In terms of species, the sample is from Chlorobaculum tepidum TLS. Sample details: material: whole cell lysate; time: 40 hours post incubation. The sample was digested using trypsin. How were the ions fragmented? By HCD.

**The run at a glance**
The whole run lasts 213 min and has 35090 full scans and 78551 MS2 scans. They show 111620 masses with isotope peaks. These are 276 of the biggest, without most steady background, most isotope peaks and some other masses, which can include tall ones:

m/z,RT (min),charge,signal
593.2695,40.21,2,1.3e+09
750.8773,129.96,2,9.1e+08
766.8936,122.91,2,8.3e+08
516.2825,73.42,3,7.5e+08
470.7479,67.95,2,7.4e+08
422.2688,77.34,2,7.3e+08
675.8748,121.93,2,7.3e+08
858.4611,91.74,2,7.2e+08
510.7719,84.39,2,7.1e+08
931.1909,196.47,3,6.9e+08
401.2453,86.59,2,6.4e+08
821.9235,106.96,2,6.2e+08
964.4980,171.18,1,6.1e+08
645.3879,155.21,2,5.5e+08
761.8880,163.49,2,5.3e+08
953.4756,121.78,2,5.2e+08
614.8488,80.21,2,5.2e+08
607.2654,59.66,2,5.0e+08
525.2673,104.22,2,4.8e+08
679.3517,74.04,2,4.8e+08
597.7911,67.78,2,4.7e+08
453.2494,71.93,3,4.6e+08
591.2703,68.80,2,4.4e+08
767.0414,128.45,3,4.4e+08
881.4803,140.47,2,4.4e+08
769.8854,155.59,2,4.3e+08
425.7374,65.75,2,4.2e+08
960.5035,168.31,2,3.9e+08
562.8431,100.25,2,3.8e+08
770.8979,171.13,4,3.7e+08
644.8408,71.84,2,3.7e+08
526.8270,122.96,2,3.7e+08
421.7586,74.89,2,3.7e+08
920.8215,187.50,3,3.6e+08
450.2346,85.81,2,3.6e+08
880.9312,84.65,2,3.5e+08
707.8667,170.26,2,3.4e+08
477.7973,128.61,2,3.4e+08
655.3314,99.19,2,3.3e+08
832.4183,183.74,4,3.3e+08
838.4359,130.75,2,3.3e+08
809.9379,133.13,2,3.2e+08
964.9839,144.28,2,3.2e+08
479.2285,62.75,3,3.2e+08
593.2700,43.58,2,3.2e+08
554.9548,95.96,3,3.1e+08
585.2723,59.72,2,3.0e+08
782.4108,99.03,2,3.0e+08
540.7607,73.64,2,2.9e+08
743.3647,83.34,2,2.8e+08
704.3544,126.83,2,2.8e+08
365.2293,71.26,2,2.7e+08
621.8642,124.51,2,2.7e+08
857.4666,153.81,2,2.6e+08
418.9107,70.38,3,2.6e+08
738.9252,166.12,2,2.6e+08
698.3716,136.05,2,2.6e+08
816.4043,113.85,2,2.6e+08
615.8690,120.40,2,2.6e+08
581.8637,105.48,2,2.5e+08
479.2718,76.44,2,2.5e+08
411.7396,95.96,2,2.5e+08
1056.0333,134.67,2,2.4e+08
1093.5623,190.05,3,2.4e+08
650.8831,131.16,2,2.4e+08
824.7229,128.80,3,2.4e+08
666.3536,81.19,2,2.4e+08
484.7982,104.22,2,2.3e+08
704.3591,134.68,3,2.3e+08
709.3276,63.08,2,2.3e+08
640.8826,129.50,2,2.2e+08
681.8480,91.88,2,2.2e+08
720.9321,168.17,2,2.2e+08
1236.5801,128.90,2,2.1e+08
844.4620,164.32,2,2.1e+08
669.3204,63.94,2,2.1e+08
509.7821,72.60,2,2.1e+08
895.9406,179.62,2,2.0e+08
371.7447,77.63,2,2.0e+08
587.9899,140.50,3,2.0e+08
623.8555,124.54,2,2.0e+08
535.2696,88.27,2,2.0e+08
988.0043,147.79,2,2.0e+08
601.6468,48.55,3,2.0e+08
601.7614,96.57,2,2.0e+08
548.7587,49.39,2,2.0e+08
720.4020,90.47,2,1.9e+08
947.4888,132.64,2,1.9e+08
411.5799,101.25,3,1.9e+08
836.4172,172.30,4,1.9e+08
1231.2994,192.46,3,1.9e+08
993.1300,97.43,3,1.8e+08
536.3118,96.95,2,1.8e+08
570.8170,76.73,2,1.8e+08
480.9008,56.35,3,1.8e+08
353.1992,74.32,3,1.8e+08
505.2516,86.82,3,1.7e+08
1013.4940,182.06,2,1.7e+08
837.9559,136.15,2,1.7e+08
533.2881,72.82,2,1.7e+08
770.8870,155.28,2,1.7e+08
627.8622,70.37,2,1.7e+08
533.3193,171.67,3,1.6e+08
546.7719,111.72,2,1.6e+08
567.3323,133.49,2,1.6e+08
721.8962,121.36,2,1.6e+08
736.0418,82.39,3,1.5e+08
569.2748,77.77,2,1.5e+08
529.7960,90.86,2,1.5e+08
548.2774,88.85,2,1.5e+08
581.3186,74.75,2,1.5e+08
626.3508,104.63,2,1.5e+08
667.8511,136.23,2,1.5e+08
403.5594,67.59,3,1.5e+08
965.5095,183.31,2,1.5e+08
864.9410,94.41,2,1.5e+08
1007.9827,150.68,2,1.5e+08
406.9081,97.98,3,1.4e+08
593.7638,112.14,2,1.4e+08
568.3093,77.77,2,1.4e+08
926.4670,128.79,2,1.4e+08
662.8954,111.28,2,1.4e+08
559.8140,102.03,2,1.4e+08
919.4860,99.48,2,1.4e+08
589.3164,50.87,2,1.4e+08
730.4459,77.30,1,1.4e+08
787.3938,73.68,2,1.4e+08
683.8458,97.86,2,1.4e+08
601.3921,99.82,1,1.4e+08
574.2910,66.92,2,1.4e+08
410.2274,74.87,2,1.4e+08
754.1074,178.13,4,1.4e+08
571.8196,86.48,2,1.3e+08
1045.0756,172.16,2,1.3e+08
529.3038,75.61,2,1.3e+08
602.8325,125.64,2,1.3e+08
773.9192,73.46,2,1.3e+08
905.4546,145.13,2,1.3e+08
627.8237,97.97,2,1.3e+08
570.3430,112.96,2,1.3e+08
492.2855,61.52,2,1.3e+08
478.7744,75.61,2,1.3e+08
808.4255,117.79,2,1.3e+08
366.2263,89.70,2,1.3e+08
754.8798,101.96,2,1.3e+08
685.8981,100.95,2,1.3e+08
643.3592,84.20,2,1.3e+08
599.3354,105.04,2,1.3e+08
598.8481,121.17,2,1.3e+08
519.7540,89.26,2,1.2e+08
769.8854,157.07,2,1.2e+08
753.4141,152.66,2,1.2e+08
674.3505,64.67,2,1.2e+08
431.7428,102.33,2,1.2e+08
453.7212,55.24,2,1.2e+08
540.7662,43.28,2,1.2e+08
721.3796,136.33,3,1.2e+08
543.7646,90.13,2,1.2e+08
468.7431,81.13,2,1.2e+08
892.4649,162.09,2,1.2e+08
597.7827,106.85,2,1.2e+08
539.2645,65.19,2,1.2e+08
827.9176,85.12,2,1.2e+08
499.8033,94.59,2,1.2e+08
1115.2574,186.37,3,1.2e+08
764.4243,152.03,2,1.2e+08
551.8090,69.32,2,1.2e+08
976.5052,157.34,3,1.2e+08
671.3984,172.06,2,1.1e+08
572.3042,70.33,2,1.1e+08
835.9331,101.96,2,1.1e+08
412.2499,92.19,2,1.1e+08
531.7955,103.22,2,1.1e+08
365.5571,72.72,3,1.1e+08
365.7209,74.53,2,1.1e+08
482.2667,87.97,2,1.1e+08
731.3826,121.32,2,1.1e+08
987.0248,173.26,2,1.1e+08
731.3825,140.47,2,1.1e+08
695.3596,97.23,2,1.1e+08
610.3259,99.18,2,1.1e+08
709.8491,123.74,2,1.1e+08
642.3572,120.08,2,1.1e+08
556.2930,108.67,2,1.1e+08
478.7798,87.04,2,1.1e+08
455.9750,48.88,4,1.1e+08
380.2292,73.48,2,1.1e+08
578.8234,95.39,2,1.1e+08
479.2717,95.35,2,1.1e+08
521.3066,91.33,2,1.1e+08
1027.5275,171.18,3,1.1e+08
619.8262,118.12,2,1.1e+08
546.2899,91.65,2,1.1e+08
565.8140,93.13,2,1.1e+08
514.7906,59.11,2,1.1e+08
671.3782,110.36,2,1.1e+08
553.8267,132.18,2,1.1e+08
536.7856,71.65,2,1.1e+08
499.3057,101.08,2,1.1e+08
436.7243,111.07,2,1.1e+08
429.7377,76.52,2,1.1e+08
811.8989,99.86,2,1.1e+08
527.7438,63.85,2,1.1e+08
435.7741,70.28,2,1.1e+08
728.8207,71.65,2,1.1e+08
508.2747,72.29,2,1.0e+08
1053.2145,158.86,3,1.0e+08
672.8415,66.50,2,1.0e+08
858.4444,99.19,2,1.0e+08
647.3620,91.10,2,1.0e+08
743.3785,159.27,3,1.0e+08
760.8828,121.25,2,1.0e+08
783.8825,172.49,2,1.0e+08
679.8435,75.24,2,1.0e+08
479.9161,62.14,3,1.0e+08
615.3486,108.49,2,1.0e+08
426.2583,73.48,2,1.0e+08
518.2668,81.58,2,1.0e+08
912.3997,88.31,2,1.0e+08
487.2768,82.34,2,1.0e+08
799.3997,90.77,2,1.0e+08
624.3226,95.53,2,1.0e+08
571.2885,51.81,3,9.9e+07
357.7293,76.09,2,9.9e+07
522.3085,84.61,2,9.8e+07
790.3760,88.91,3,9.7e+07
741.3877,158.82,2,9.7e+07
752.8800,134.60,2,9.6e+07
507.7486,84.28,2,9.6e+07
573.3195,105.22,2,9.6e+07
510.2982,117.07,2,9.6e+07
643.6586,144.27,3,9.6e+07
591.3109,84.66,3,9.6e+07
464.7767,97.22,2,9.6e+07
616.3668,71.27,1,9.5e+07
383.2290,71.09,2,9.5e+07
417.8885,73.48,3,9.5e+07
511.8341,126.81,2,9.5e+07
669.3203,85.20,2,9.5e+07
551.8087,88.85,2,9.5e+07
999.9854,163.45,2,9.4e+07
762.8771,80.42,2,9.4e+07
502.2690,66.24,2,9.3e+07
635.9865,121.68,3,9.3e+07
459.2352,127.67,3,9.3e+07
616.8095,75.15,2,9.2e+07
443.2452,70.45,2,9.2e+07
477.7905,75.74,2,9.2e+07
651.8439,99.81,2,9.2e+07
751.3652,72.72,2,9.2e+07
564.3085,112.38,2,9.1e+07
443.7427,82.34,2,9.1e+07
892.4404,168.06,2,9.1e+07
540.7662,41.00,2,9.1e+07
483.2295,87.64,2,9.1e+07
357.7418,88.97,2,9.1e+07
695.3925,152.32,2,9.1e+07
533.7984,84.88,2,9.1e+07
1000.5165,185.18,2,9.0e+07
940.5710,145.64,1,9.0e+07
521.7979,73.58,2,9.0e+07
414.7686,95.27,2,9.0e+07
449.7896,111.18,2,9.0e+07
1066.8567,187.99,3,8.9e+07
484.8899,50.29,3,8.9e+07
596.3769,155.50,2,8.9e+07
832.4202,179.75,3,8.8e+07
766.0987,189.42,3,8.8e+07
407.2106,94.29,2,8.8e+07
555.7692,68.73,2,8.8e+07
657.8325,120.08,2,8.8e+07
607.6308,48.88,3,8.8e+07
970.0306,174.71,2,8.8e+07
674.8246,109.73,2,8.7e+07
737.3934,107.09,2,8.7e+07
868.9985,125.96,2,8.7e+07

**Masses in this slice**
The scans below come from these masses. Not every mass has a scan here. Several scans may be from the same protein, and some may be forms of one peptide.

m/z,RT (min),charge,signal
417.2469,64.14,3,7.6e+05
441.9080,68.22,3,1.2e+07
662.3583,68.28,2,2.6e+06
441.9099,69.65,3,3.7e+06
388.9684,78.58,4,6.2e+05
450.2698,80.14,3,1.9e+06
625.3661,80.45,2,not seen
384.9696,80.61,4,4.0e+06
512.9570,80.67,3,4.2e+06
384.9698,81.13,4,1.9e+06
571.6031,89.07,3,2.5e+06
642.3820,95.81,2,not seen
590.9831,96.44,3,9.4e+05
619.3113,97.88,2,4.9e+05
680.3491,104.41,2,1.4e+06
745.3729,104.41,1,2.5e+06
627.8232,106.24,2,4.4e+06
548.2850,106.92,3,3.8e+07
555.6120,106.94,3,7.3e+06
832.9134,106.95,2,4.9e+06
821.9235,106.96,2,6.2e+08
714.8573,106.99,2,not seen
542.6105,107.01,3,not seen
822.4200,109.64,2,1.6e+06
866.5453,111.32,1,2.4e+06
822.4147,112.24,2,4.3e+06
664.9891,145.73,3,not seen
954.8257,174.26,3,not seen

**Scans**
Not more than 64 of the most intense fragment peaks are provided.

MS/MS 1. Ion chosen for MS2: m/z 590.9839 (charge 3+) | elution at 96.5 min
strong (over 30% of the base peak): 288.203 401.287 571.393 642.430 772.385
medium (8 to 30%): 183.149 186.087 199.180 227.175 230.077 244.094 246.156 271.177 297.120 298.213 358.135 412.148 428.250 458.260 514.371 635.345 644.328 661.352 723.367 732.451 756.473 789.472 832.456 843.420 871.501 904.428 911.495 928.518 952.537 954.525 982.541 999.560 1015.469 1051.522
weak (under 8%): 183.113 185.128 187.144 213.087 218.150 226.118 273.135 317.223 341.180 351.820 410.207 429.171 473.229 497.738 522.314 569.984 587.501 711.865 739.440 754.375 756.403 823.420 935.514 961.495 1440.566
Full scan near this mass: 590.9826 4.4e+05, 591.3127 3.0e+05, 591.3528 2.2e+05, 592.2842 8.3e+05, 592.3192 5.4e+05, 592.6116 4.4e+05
Annotated peaks: 186.087: internal-GQ, 199.180: internal-LL-CO, 227.175: internal-LL, 230.077: internal-DN, 244.094: internal-AGD, 271.177: y2-NH3, 288.203: y2, 358.135: internal-AGDN, 401.287: y3, 458.260: b4, 514.371: y4, 571.393: y5, 642.430: y6, 644.328: b6, 739.440: y7-NH3, 754.375: b7-H2O, 756.473: y7, 772.385: b7, 843.420: b8, 871.501: y8, 911.495: y9-NH3, 928.518: y9, 982.541: y10-NH3, 999.560: y10, 1015.469: b10
Peptide: KTLDEGQAGDNAGLLLR, high, 99%

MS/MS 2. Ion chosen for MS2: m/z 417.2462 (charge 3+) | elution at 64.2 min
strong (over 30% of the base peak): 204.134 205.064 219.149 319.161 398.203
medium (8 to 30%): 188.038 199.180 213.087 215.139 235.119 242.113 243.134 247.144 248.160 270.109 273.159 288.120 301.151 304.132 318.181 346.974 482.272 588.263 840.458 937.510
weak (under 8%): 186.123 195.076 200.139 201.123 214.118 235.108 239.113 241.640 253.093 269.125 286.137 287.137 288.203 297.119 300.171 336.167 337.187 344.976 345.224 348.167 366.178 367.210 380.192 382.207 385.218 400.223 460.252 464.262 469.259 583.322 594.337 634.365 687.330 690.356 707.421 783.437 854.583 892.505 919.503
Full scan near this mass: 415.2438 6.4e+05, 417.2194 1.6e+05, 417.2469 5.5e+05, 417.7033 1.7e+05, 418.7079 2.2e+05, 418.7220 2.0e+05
Annotated peaks: 241.640: y4²⁺, 248.160: y2, 367.210: y3-H2O, 385.218: y3, 460.252: y9-H2O²⁺, 464.262: y4-H2O, 469.259: y9²⁺, 482.272: y4, 583.322: y5, 783.437: y7, 840.458: y8, 919.503: y9-H2O, 937.510: y9
Peptide: IAKPGSITPHTK, fairly high, 90%

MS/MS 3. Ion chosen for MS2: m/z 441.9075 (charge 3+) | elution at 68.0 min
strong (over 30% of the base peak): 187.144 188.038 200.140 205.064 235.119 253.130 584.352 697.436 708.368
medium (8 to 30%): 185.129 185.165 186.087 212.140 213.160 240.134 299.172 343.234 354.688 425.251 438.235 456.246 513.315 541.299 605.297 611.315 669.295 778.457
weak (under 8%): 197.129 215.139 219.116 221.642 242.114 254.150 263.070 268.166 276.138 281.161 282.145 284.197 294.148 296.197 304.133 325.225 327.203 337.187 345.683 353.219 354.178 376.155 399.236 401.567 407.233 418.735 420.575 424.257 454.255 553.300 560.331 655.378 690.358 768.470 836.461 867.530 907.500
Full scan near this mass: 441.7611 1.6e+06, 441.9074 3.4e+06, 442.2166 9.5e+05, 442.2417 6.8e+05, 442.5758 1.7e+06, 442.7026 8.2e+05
Annotated peaks: 205.064: b2, 235.119: y2-H2O, 240.134: b3-CH4SO, 242.114: internal-PGS, 253.130: y2, 276.138: a3, 284.197: internal-VIA, 304.133: b3, 345.683: y7-H2O²⁺, 353.219: b4-CH4SO, 354.178: y3, 354.688: y7²⁺, 418.735: y8²⁺, 420.575: prec-CH4SO³⁺, 424.257: b5-CH4SO, 454.255: y9²⁺, 456.246: internal-PGSIT, 553.300: internal-PGSITP, 560.331: y11²⁺, 611.315: y6, 690.358: y7-H2O, 708.368: y7, 836.461: y8, 907.500: y9
Peptide: GM[+15.9949]VIAKPGSITPH, high, 99%

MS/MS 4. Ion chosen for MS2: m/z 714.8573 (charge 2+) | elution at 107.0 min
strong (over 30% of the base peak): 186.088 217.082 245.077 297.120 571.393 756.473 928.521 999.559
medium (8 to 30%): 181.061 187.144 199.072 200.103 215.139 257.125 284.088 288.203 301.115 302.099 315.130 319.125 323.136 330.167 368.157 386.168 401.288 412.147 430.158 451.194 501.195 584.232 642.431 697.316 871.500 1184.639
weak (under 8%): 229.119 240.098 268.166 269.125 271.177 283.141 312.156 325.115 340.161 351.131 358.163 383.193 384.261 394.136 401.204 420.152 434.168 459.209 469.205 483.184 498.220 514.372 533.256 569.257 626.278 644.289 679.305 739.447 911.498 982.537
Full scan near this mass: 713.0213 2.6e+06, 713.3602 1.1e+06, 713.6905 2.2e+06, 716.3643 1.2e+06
Relative to scan 1, the neutral mass is about 342.23 Da lighter. The peaks in common include that scan's y3, y4, y5, y6, y7, y8, y9 and y10. Shifted by that mass: that scan's b6 to 302.099 (b3 here), b7 to 430.158 (b4 here), b8 to 501.195 (b5 here).
Annotated peaks: 186.088: internal-GQ, 200.103: internal-QA, 217.082: a2, 245.077: b2, 257.125: internal-GQA, 271.177: y2-NH3, 284.088: b3-H2O, 288.203: y2, 297.120: internal-EGQ-H2O, 301.115: internal-DNA, 302.099: b3, 315.130: internal-EGQ, 384.261: y3-NH3, 386.168: internal-EGQA, 401.288: y3, 412.147: b4-H2O, 430.158: b4, 483.184: b5-H2O, 501.195: b5, 514.372: y4, 571.393: y5, 642.431: y6, 739.447: y7-NH3, 756.473: y7, 871.500: y8, 911.498: y9-NH3, 928.521: y9, 982.537: y10-NH3, 999.559: y10, 1184.639: y12
Peptide: DEGQAGDNAGLLLR, high, 99%

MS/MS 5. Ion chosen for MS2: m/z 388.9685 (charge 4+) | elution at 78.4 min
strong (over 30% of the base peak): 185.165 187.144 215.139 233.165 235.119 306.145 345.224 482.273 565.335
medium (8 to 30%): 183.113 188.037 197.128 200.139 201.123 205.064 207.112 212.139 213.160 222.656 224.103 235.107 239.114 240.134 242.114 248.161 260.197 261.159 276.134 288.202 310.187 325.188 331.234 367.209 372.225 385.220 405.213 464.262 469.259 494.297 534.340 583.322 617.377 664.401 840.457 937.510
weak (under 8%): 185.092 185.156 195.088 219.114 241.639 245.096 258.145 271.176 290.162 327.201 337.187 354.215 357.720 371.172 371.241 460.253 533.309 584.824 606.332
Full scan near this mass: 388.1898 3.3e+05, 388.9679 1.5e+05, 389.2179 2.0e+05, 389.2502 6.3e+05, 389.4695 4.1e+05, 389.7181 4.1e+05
Compared with scan 3, this peptide measures about 229.14 Da heavier. Shared peaks include scan 3's b2. Shifted by that mass, divided by the ion's charge: that scan's y2 to 482.273 (y4 here), y3 to 583.322 (y5 here), y6 to 840.457 (y8 here), y7 to 937.510 (y9 here), y7²⁺ to 469.259 (y9²⁺ here).
Annotated peaks: 205.064: b2, 240.134: b3-CH4SO, 241.639: y4²⁺, 248.161: y2, 276.134: a3, 367.209: y3-H2O, 385.220: y3, 460.253: y9-H2O²⁺, 464.262: y4-H2O, 469.259: y9²⁺, 482.273: y4, 533.309: y10²⁺, 583.322: y5, 584.824: b12²⁺, 840.457: y8, 937.510: y9
Peptide: GM[+15.9949]VIAKPGSITPHTK, high, 99%

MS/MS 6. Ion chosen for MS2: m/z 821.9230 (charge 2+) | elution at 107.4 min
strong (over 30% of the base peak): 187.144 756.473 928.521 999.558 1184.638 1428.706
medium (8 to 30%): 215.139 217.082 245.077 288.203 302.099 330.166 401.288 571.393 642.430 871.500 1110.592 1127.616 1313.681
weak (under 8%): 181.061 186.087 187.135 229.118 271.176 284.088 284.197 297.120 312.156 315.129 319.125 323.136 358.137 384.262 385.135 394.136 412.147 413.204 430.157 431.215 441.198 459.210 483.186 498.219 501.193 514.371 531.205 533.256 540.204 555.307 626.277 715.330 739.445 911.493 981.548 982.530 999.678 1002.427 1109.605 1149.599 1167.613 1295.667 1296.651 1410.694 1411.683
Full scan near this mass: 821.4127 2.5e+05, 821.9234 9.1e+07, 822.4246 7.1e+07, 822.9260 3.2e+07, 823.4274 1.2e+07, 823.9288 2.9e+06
Compared with scan 1, this peptide measures about 128.10 Da lighter. The peaks in common include scan 1's y3, y4, y5, y6, y7, y8, y9 and y10. Moved by the same mass: scan 1's b4 to 330.166 (b3 here), b8 to 715.330 (b7 here).
Annotated peaks: 186.087: internal-GQ, 187.144: a2, 215.139: b2, 217.082: internal-DE-CO, 229.118: internal-LD, 245.077: internal-DE, 271.176: y2-NH3, 284.088: internal-DEG-H2O, 284.197: internal-GLL, 288.203: y2, 297.120: internal-EGQ-H2O, 302.099: internal-DEG, 312.156: b3-H2O, 315.129: internal-EGQ, 330.166: b3, 358.137: internal-AGDN, 384.262: y3-NH3, 401.288: y3, 430.157: internal-DEGQ, 431.215: a4, 441.198: b4-H2O, 459.210: b4, 498.219: b5-H2O, 514.371: y4, 555.307: y11-H2O²⁺, 571.393: y5, 626.277: b6-H2O, 642.430: y6, 715.330: b7, 739.445: y7-NH3, 756.473: y7, 871.500: y8, 911.493: y9-NH3, 928.521: y9, 981.548: y10-H2O, 982.530: y10-NH3, 999.558: y10, 1109.605: y11-H2O, 1110.592: y11-NH3, 1127.616: y11, 1167.613: y12-NH3, 1184.638: y12, 1295.667: y13-H2O, 1296.651: y13-NH3, 1313.681: y13, 1410.694: y14-H2O, 1411.683: y14-NH3, 1428.706: y14
Peptide: TLDEGQAGDNAGLLLR, high, 99%

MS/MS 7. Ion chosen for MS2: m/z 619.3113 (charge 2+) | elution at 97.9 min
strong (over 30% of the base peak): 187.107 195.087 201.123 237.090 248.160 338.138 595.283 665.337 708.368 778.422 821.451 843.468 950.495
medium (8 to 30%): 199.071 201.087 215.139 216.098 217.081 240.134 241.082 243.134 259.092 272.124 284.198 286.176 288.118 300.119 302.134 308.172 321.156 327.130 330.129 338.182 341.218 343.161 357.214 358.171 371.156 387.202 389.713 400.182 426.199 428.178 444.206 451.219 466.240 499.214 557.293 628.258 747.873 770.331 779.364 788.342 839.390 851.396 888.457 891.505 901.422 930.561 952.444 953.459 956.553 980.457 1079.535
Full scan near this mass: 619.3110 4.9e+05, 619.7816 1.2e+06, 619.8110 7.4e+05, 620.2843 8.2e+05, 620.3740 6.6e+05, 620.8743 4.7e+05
Annotated peaks: 288.118: b3, 321.156: y2-NH3, 330.129: internal-AEE, 338.182: y2, 466.240: y3, 595.283: y4, 708.368: y5, 821.451: y6, 950.495: y7, 1079.535: y8
Peptide: SAEELLEQYR, fairly high, 90%

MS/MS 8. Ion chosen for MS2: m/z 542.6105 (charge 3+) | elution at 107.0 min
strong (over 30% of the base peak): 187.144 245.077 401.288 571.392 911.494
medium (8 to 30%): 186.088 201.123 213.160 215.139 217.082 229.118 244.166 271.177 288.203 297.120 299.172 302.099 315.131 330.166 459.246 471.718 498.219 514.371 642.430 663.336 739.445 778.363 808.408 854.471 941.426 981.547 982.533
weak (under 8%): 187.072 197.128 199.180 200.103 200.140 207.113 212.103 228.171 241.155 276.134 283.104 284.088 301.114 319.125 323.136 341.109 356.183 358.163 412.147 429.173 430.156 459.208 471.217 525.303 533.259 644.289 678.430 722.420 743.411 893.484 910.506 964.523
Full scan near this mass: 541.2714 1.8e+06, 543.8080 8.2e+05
Against scan 6, this peptide measures about 17.02 Da lighter. The peaks in common include scan 6's b2, b3, b4, y2, y3, y4, y5 and y6. Moved by the same mass: scan 6's y7 to 739.445, y8 to 854.471, y9 to 911.494, y10 to 982.533.
Annotated peaks: 186.088: internal-GQ, 187.072: internal-EG, 187.144: a2, 197.128: b2-H2O, 200.103: internal-QA, 201.123: internal-LD-CO, 215.139: b2, 217.082: internal-DE-CO, 229.118: internal-LD, 245.077: internal-DE, 271.177: y2-NH3, 284.088: internal-DN[-17.0265]A, 288.203: y2, 297.120: internal-EGQ-H2O, 302.099: internal-DEG, 315.131: internal-EGQ, 330.166: b3, 341.109: internal-AGDN[-17.0265], 358.163: internal-LDE, 401.288: y3, 430.156: internal-DEGQ, 459.208: b4, 498.219: b5-H2O, 514.371: y4, 571.392: y5, 642.430: y6, 644.289: b6, 722.420: y7-NH3, 739.445: y7, 854.471: y8, 893.484: y9-H2O, 911.494: y9, 964.523: y10-H2O, 982.533: y10
Peptide: TLDEGQAGDN[-17.0265]AGLLLR, medium, 75%

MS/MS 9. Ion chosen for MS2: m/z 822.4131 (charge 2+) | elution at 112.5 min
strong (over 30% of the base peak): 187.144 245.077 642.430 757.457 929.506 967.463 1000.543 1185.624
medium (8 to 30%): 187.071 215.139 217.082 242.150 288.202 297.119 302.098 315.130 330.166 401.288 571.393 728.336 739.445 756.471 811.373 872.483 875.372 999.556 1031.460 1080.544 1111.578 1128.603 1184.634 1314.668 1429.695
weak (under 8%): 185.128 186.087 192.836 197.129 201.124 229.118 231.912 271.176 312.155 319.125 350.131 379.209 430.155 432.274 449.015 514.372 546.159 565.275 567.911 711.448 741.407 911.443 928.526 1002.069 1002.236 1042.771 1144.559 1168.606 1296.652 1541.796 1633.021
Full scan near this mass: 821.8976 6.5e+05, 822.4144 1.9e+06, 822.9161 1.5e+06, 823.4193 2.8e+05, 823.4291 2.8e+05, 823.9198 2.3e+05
Compared with scan 6, the neutral mass is about 0.98 Da heavier. The peaks in common include scan 6's b2, b3, y2, y3, y4, y5 and y6. Moved by the same mass: that scan's y7 to 757.457, y8 to 872.483, y9 to 929.506, y10 to 1000.543, y11 to 1128.603.
Annotated peaks: 186.087: internal-GQ, 187.071: internal-EG, 187.144: a2, 197.129: b2-H2O, 201.124: internal-LD-CO, 215.139: b2, 217.082: internal-DE-CO, 229.118: internal-LD, 242.150: internal-AGL, 245.077: internal-DE, 271.176: y2-NH3, 288.202: y2, 297.119: internal-EGQ-H2O, 302.098: internal-DEG, 312.155: b3-H2O, 315.130: internal-EGQ, 330.166: b3, 401.288: y3, 430.155: internal-DEGQ, 514.372: y4, 571.393: y5, 642.430: y6, 757.457: y7, 872.483: y8, 929.506: y9, 1000.543: y10, 1111.578: y11-NH3, 1128.603: y11, 1168.606: y12-NH3, 1185.624: y12, 1296.652: y13-H2O, 1314.668: y13, 1429.695: y14
Peptide: TLDEGQAGDN[+0.9840]AGLLLR, high, 99%

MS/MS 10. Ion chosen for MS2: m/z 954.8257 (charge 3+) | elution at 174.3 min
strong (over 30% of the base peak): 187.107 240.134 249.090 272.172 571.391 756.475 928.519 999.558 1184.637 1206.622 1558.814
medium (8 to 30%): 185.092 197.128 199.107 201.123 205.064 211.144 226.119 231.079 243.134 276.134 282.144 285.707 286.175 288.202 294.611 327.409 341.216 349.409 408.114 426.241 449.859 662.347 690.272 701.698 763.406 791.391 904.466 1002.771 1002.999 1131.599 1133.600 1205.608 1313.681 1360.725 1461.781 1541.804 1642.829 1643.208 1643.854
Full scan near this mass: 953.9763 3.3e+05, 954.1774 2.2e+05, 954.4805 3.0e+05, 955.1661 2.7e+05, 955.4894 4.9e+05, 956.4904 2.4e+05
Relative to scan 1, the neutral mass is about 1091.53 Da heavier. The peaks in common include scan 1's y2, y5, y7, y9 and y10.
Annotated peaks: 187.107: b2, 286.175: b3, 288.202: y2, 571.391: y5, 756.475: y7, 928.519: y9, 999.558: y10, 1184.637: y12, 1313.681: y13, 1541.804: y15, 1642.829: y16
Peptide: SVVTGIEMFQKTLDEGQAGDNAGLLLR, fairly high, 90%

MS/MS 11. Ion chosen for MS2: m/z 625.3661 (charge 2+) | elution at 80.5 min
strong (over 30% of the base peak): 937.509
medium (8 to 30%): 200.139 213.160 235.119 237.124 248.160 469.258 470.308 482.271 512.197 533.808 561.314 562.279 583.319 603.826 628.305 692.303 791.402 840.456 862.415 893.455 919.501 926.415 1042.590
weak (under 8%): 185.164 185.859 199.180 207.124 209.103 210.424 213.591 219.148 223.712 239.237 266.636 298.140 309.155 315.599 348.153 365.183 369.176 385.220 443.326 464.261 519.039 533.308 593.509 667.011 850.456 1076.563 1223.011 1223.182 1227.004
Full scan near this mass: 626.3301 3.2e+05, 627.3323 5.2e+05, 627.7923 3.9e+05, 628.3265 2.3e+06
Same neutral mass as scan 2, in a different charge state, but 16 min later. Recurring here: that scan's y2, y3, y4, y5, y8, y9 and y9²⁺.
Annotated peaks: 248.160: y2, 385.220: y3, 464.261: y4-H2O, 469.258: y9²⁺, 482.271: y4, 533.308: y10²⁺, 533.808: y10²⁺ isotope, 583.319: y5, 840.456: y8, 919.501: y9-H2O, 937.509: y9
Peptide: IAKPGSITPHTK, high, 99%

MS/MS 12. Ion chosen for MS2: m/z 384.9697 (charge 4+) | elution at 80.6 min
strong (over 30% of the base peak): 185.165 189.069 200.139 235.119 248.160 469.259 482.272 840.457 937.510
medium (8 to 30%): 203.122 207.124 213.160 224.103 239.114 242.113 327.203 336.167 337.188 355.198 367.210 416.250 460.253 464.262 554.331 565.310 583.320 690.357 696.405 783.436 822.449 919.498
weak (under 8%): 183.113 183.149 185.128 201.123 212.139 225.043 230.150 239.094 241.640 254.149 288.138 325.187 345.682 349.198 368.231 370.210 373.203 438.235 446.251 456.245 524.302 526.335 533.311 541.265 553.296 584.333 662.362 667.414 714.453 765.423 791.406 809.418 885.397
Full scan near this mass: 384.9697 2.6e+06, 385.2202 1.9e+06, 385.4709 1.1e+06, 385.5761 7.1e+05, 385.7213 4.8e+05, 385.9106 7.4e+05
Relative to scan 5, the neutral mass is about 16.00 Da lighter. The peaks in common include that scan's y2, y4, y4²⁺, y5, y8, y9, y9²⁺ and y10²⁺. Moved by the same mass: scan 5's b2 to 189.069.
Annotated peaks: 183.113: internal-SI-H2O, 185.128: internal-IA, 185.165: internal-VI-CO, 189.069: b2, 200.139: internal-AK, 201.123: internal-SI, 207.124: internal-PH-CO, 213.160: internal-VI, 224.103: internal-PGS-H2O, 230.150: y2-H2O, 235.119: internal-PH, 239.114: internal-HT, 241.640: y4²⁺, 242.113: internal-PGS, 248.160: y2, 288.138: b3, 336.167: internal-TPH, 355.198: internal-PGSI, 367.210: y3-H2O, 370.210: internal-KPGS, 456.245: internal-PGSIT, 460.253: y9-H2O²⁺, 464.262: y4-H2O, 469.259: y9²⁺, 482.272: y4, 524.302: y10-H2O²⁺, 533.311: y10²⁺, 553.296: internal-PGSITP, 565.310: y5-H2O, 583.320: y5, 696.405: y6, 765.423: y7-H2O, 783.436: y7, 822.449: y8-H2O, 840.457: y8, 919.498: y9-H2O, 937.510: y9
Peptide: GMVIAKPGSITPHTK, high, 99%

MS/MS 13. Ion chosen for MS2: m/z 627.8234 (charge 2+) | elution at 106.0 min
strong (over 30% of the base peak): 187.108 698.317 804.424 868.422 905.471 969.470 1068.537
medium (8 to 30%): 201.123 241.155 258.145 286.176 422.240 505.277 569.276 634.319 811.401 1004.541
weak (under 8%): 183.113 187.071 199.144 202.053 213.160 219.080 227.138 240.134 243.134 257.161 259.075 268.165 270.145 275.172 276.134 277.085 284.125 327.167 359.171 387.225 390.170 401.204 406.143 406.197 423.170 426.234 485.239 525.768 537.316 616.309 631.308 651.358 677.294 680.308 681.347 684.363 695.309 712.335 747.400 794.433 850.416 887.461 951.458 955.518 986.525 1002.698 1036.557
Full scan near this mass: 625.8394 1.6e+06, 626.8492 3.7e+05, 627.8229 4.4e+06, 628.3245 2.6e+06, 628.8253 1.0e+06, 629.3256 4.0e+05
Annotated peaks: 183.113: internal-VT-H2O, 187.108: b2, 199.144: internal-VV, 201.123: internal-VT, 243.134: internal-IE, 257.161: y2-H2O, 258.145: y2-NH3, 259.075: internal-EM[+15.9949]-H2O, 268.165: b3-H2O, 275.172: y2, 276.134: internal-FQ, 277.085: internal-EM[+15.9949], 286.176: b3, 387.225: b4, 390.170: internal-IEM[+15.9949], 401.204: internal-TGIE, 422.240: y3, 423.170: internal-M[+15.9949]FQ, 426.234: b5-H2O, 485.239: y8²⁺, 505.277: y4-CH4SO, 525.768: y9-H2O²⁺, 569.276: y4, 634.319: y5-CH4SO, 680.308: y5-H2O, 698.317: y5, 747.400: y6-CH4SO, 804.424: y7-CH4SO, 811.401: y6, 850.416: y7-H2O, 868.422: y7, 905.471: y8-CH4SO, 951.458: y8-H2O, 969.470: y8, 1004.541: y9-CH4SO, 1068.537: y9
Peptide: SVVTGIEM[+15.9949]FQK, high, 99%

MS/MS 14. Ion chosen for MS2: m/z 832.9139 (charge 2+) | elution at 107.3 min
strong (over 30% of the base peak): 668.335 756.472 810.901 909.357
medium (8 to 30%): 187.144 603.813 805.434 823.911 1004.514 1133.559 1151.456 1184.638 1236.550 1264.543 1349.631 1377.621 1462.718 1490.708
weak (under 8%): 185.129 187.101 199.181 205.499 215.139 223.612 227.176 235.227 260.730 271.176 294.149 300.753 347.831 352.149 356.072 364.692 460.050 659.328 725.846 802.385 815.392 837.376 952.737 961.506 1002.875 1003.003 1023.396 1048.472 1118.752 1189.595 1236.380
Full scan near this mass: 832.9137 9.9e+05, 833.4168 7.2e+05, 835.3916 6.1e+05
Relative to scan 6, the neutral mass is about 21.98 Da heavier. The peaks in common include that scan's b2, y7 and y12. Moved by the same mass: scan 6's b3 to 352.149.
Annotated peaks: 187.144: a2, 215.139: b2, 271.176: y2-NH3, 352.149: b3, 725.846: y14²⁺, 756.472: y7, 823.911: prec-H2O²⁺, 909.357: b9, 1023.396: b10, 1151.456: b12, 1184.638: y12, 1236.550: a13, 1264.543: b13, 1349.631: a14, 1377.621: b14, 1462.718: a15, 1490.708: b15
Peptide: TLDEGQAGDNAGLLLR with a sodium ion in place of a proton (+21.982 Da) (unlocalised), fairly high, 90%

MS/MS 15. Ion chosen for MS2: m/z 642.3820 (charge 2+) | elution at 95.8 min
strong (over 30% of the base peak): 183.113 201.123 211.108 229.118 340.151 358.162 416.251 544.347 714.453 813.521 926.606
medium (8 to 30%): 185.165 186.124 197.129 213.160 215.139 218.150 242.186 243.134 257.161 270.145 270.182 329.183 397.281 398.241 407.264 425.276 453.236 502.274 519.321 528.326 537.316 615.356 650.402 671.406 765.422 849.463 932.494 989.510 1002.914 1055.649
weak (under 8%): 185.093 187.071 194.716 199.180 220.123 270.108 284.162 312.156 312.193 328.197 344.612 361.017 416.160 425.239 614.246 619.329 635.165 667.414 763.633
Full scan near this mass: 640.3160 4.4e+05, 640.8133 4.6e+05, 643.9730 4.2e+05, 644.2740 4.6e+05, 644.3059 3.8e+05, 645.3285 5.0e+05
Annotated peaks: 185.165: internal-IV-CO, 201.123: a2, 211.108: b2-H2O, 213.160: internal-IV, 215.139: internal-EI-CO, 218.150: y2, 229.118: b2, 242.186: internal-IK, 243.134: internal-EI, 270.145: internal-PTA, 270.182: internal-IVG, 340.151: b3-H2O, 358.162: b3, 398.241: y4-H2O, 407.264: y8²⁺, 416.251: y4, 453.236: b4-H2O, 519.321: y10-H2O²⁺, 528.326: y10²⁺, 544.347: y5, 714.453: y7, 813.521: y8, 926.606: y9, 1055.649: y10
Peptide: EVEIVGIKPTAK, high, 99%

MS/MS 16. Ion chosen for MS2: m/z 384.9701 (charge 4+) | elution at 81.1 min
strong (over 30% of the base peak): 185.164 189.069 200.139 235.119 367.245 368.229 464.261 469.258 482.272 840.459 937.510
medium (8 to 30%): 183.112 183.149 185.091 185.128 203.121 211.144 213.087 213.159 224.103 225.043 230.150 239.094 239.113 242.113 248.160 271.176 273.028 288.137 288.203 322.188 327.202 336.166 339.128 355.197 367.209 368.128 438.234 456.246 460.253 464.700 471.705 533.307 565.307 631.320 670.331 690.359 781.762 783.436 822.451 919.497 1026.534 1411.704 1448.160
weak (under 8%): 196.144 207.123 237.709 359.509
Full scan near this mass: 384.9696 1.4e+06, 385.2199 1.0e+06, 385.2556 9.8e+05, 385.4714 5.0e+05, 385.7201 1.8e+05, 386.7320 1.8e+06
Same precursor as scan 12. Recurring here: scan 12's b3, y2, y4, y7, y8, y9, y9²⁺ and y10²⁺.
Annotated peaks: 185.128: internal-IA, 185.164: internal-VI-CO, 189.069: b2, 200.139: internal-AK, 207.123: internal-PH-CO, 213.159: internal-VI, 224.103: internal-PGS-H2O, 230.150: y2-H2O, 235.119: internal-PH, 239.113: internal-HT, 242.113: internal-PGS, 248.160: y2, 288.137: b3, 336.166: internal-TPH, 355.197: internal-PGSI, 367.209: y3-H2O, 456.246: internal-PGSIT, 460.253: y9-H2O²⁺, 464.261: y4-H2O, 469.258: y9²⁺, 482.272: y4, 533.307: y10²⁺, 565.307: y5-H2O, 783.436: y7, 822.451: y8-H2O, 840.459: y8, 919.497: y9-H2O, 937.510: y9
Peptide: GMVIAKPGSITPHTK, high, 99%

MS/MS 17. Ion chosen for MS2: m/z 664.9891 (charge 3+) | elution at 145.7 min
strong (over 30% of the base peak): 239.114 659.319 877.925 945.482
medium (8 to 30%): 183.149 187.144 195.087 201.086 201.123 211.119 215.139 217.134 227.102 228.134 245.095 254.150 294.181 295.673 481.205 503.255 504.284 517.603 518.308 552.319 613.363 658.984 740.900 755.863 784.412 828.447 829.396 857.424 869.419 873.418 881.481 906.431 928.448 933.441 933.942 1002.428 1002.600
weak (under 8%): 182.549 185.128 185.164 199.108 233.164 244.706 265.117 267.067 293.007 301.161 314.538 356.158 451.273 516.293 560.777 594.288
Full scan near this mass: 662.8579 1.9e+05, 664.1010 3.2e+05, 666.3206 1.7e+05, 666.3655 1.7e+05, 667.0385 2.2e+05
Annotated peaks: 211.119: a2, 239.114: b2, 658.984: prec-H2O³⁺, 755.863: y11²⁺, 829.396: y12²⁺, 869.419: y13-NH3²⁺, 873.418: y6, 877.925: y13²⁺, 928.448: y14²⁺
Peptide: HTPFFNGYRP[+15.9949]QFYFR, very low, 35%

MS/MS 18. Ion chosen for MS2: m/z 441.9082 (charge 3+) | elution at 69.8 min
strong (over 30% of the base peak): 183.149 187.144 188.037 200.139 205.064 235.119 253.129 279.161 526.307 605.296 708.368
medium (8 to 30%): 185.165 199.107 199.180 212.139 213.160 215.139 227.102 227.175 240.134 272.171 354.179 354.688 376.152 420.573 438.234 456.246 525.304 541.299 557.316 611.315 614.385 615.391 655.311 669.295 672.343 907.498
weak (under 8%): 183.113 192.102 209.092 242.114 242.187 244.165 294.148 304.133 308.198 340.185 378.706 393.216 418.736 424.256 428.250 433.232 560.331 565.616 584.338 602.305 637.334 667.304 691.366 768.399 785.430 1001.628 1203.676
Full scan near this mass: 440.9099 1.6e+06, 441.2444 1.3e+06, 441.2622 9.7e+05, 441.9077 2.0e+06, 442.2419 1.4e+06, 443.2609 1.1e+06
Same precursor as scan 3, but 2 min later. Shared peaks include that scan's y2, y3, y6, y7, y7²⁺, y8²⁺, y9 and y11²⁺.
Annotated peaks: 205.064: b2, 235.119: y2-H2O, 240.134: b3-CH4SO, 242.114: internal-PGS, 253.129: y2, 304.133: b3, 354.179: y3, 354.688: y7²⁺, 418.736: y8²⁺, 420.573: prec-CH4SO³⁺, 424.256: b5-CH4SO, 456.246: internal-PGSIT, 560.331: y11²⁺, 611.315: y6, 708.368: y7, 907.498: y9
Peptide: GM[+15.9949]VIAKPGSITPH, high, 99%

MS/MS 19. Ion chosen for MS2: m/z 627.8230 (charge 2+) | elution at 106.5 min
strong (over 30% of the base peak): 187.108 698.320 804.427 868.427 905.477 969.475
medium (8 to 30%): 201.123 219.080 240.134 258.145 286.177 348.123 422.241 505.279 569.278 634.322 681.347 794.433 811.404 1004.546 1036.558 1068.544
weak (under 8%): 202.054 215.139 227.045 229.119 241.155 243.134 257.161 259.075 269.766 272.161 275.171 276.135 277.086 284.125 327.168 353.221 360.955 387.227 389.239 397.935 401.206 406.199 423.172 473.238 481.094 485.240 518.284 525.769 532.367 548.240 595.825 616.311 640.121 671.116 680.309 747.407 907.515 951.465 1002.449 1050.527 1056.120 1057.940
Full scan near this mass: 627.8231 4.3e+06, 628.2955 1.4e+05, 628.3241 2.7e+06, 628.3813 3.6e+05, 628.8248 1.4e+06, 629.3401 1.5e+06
Same precursor as scan 13. Shared peaks include scan 13's y3, y4, y5, y6, y7, y8, y8²⁺ and y9.
Annotated peaks: 187.108: b2, 201.123: internal-VT, 215.139: internal-IE-CO, 243.134: internal-IE, 257.161: y2-H2O, 258.145: y2-NH3, 259.075: internal-EM[+15.9949]-H2O, 272.161: internal-TGI, 275.171: y2, 276.135: internal-FQ, 277.086: internal-EM[+15.9949], 286.177: b3, 387.227: b4, 401.206: internal-TGIE, 422.241: y3, 423.172: internal-M[+15.9949]FQ, 485.240: y8²⁺, 505.279: y4-CH4SO, 525.769: y9-H2O²⁺, 569.278: y4, 595.825: prec-CH4SO²⁺, 634.322: y5-CH4SO, 680.309: y5-H2O, 698.320: y5, 747.407: y6-CH4SO, 804.427: y7-CH4SO, 811.404: y6, 868.427: y7, 905.477: y8-CH4SO, 951.465: y8-H2O, 969.475: y8, 1004.546: y9-CH4SO, 1050.527: y9-H2O, 1068.544: y9
Peptide: SVVTGIEM[+15.9949]FQK, high, 99%

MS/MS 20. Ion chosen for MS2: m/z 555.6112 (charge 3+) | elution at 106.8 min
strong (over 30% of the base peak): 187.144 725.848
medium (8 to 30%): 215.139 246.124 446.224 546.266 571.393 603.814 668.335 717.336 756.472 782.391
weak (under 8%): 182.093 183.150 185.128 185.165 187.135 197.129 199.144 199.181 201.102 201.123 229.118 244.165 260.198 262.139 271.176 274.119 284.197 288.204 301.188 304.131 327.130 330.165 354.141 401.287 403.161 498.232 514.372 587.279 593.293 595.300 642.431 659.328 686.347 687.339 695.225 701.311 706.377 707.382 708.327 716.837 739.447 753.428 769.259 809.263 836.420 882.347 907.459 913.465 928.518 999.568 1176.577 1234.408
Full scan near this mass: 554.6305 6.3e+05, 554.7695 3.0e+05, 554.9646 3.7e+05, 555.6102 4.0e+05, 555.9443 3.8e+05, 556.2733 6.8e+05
The same neutral mass as scan 14, at another charge. A modification may sit on another residue here, which would move the fragments between the two sites. Shared peaks include that scan's b2, y7 and y14²⁺.
Annotated peaks: 187.144: a2, 197.129: b2-H2O, 201.123: internal-LD-CO, 215.139: b2, 229.118: internal-LD, 271.176: y2-NH3, 284.197: internal-GLL, 288.204: y2, 330.165: b3, 401.287: y3, 514.372: y4, 571.393: y5, 642.431: y6, 659.328: y13-H2O²⁺, 668.335: y13²⁺, 716.837: y14-H2O²⁺, 717.336: y14-NH3²⁺, 725.848: y14²⁺, 739.447: y7-NH3, 756.472: y7, 782.391: y15²⁺, 928.518: y9, 999.568: y10
Peptide: TLDEGQAGDNAGLLLR with a sodium ion in place of a proton (+21.982 Da) (unlocalised), fairly high, 90%

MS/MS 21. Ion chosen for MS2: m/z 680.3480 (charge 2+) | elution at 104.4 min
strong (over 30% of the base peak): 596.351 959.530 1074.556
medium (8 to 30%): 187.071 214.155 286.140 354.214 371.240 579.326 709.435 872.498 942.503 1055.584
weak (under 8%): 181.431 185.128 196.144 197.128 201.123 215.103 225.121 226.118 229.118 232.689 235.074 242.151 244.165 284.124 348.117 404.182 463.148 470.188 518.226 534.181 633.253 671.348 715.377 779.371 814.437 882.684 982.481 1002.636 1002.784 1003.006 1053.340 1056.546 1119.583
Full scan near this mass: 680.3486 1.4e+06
Annotated peaks: 187.071: b2, 197.128: internal-PV, 215.103: internal-VD, 226.118: internal-PQ, 286.140: b3, 354.214: y3-NH3, 371.240: y3, 470.188: b5-H2O, 579.326: y5-NH3, 596.351: y5, 633.253: b6-H2O, 671.348: prec-H2O²⁺, 709.435: y6, 872.498: y7, 942.503: y8-NH3, 959.530: y8, 1056.546: y9-H2O, 1074.556: y9
Peptide: DAVDSYIPQPVR, high, 99%

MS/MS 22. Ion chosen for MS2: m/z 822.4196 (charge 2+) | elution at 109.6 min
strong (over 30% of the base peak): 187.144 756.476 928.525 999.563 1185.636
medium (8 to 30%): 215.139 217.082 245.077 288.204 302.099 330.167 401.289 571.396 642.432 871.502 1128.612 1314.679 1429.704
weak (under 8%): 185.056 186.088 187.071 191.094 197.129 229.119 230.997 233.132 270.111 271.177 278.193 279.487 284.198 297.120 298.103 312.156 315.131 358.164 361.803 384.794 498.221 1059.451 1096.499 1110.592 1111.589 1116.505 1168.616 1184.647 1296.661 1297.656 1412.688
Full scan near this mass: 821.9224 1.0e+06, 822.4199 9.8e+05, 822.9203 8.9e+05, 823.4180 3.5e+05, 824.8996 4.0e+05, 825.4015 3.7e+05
The same precursor as scan 9, but 3 min earlier. A modification may sit on another residue here, which would move the fragments between the two sites. The peaks in common include that scan's y2, y3, y5, y6, y11, y12, y13 and y14.
Annotated peaks: 186.088: internal-NA, 187.071: internal-EG, 187.144: a2, 197.129: b2-H2O, 215.139: b2, 217.082: internal-DE-CO, 229.119: internal-LD, 245.077: internal-DE, 271.177: y2-NH3, 284.198: internal-GLL, 288.204: y2, 302.099: internal-DEG, 312.156: b3-H2O, 315.131: internal-GQ[+0.9840]AG, 330.167: b3, 358.164: internal-LDE, 401.289: y3, 498.221: b5-H2O, 571.396: y5, 642.432: y6, 756.476: y7, 871.502: y8, 928.525: y9, 999.563: y10, 1110.592: y11-H2O, 1111.589: y11-NH3, 1128.612: y11, 1185.636: y12, 1296.661: y13-H2O, 1297.656: y13-NH3, 1314.679: y13, 1412.688: y14-NH3, 1429.704: y14
Peptide: TLDEGQ[+0.9840]AGDNAGLLLR, fairly high, 90%

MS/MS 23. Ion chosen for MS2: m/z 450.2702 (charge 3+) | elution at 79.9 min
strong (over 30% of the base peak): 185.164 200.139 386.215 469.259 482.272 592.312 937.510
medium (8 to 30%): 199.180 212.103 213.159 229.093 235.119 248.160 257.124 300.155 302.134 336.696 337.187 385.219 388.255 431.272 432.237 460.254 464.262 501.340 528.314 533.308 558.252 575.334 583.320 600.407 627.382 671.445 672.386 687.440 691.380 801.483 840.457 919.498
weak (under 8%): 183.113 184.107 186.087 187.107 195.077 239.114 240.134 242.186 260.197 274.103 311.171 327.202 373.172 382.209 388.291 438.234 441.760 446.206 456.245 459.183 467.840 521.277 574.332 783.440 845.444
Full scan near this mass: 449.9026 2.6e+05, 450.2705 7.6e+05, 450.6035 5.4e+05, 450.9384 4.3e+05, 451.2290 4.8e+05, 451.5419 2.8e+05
Relative to scan 11, the neutral mass is about 99.07 Da heavier. Shared peaks include that scan's y2, y3, y4, y5, y8, y9, y9²⁺ and y10²⁺.
Annotated peaks: 184.107: y3-H2O²⁺, 185.164: a2, 200.139: internal-AK, 213.159: b2, 235.119: internal-PH, 239.114: internal-HT, 248.160: y2, 327.202: b7²⁺, 385.219: y3, 456.245: internal-PGSIT, 460.254: y9-H2O²⁺, 464.262: y4-H2O, 469.259: y9²⁺, 482.272: y4, 533.308: y10²⁺, 583.320: y5, 783.440: y7, 840.457: y8, 919.498: y9-H2O, 937.510: y9
Peptide: VIAKPGSITPHTK, high, 99%

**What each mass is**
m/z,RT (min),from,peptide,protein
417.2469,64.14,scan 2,IAKPGSITPHTK,tuf
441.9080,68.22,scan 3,GM[+15.9949]VIAKPGSITPH,tuf
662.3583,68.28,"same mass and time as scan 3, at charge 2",GM[+15.9949]VIAKPGSITPH,tuf
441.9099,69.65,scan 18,GM[+15.9949]VIAKPGSITPH,tuf
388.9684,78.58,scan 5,GM[+15.9949]VIAKPGSITPHTK,tuf
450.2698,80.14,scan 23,VIAKPGSITPHTK,tuf
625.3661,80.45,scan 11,IAKPGSITPHTK,tuf
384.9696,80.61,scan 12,GMVIAKPGSITPHTK,tuf
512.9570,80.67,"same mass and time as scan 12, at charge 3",GMVIAKPGSITPHTK,tuf
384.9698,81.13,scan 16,GMVIAKPGSITPHTK,tuf
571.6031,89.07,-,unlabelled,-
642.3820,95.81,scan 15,EVEIVGIKPTAK,tuf
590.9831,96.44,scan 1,KTLDEGQAGDNAGLLLR,tuf
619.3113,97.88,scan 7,SAEELLEQYR,bchH-1
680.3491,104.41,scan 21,DAVDSYIPQPVR,tuf
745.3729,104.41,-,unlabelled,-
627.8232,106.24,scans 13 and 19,SVVTGIEM[+15.9949]FQK,tuf
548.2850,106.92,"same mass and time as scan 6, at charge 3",TLDEGQAGDNAGLLLR,tuf
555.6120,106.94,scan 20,"TLDEGQAGDNAGLLLR plus a sodium ion in place of a proton (+21.982 Da), site not determined",tuf
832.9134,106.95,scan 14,"TLDEGQAGDNAGLLLR, carrying a sodium ion in place of a proton (+21.982 Da) at an undetermined site",tuf
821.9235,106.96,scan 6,TLDEGQAGDNAGLLLR,tuf
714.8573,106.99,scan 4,DEGQAGDNAGLLLR,tuf
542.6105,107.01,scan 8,TLDEGQAGDN[-17.0265]AGLLLR (uncertain),"tuf, if the peptide is right"
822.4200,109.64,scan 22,TLDEGQ[+0.9840]AGDNAGLLLR,tuf
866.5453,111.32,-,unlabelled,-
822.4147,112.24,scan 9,TLDEGQAGDN[+0.9840]AGLLLR,tuf
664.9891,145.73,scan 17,HTPFFNGYRP[+15.9949]QFYFR (only a guess),"tuf, if the peptide is right"
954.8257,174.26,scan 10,SVVTGIEMFQKTLDEGQAGDNAGLLLR,tuf

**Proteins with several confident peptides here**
- Scans 1, 2, 3, 4, 5, 6, 9, 10, 11, 12, 13, 14, 15, 16, 18, 19, 20, 21, 22 and 23: 11 peptides of Elongation factor Tu (tuf, Q8KAH0). These scans cover residues 193-204, 241-279 and 289-303 of its 393 residues. Scans 8 and 17 may belong here too.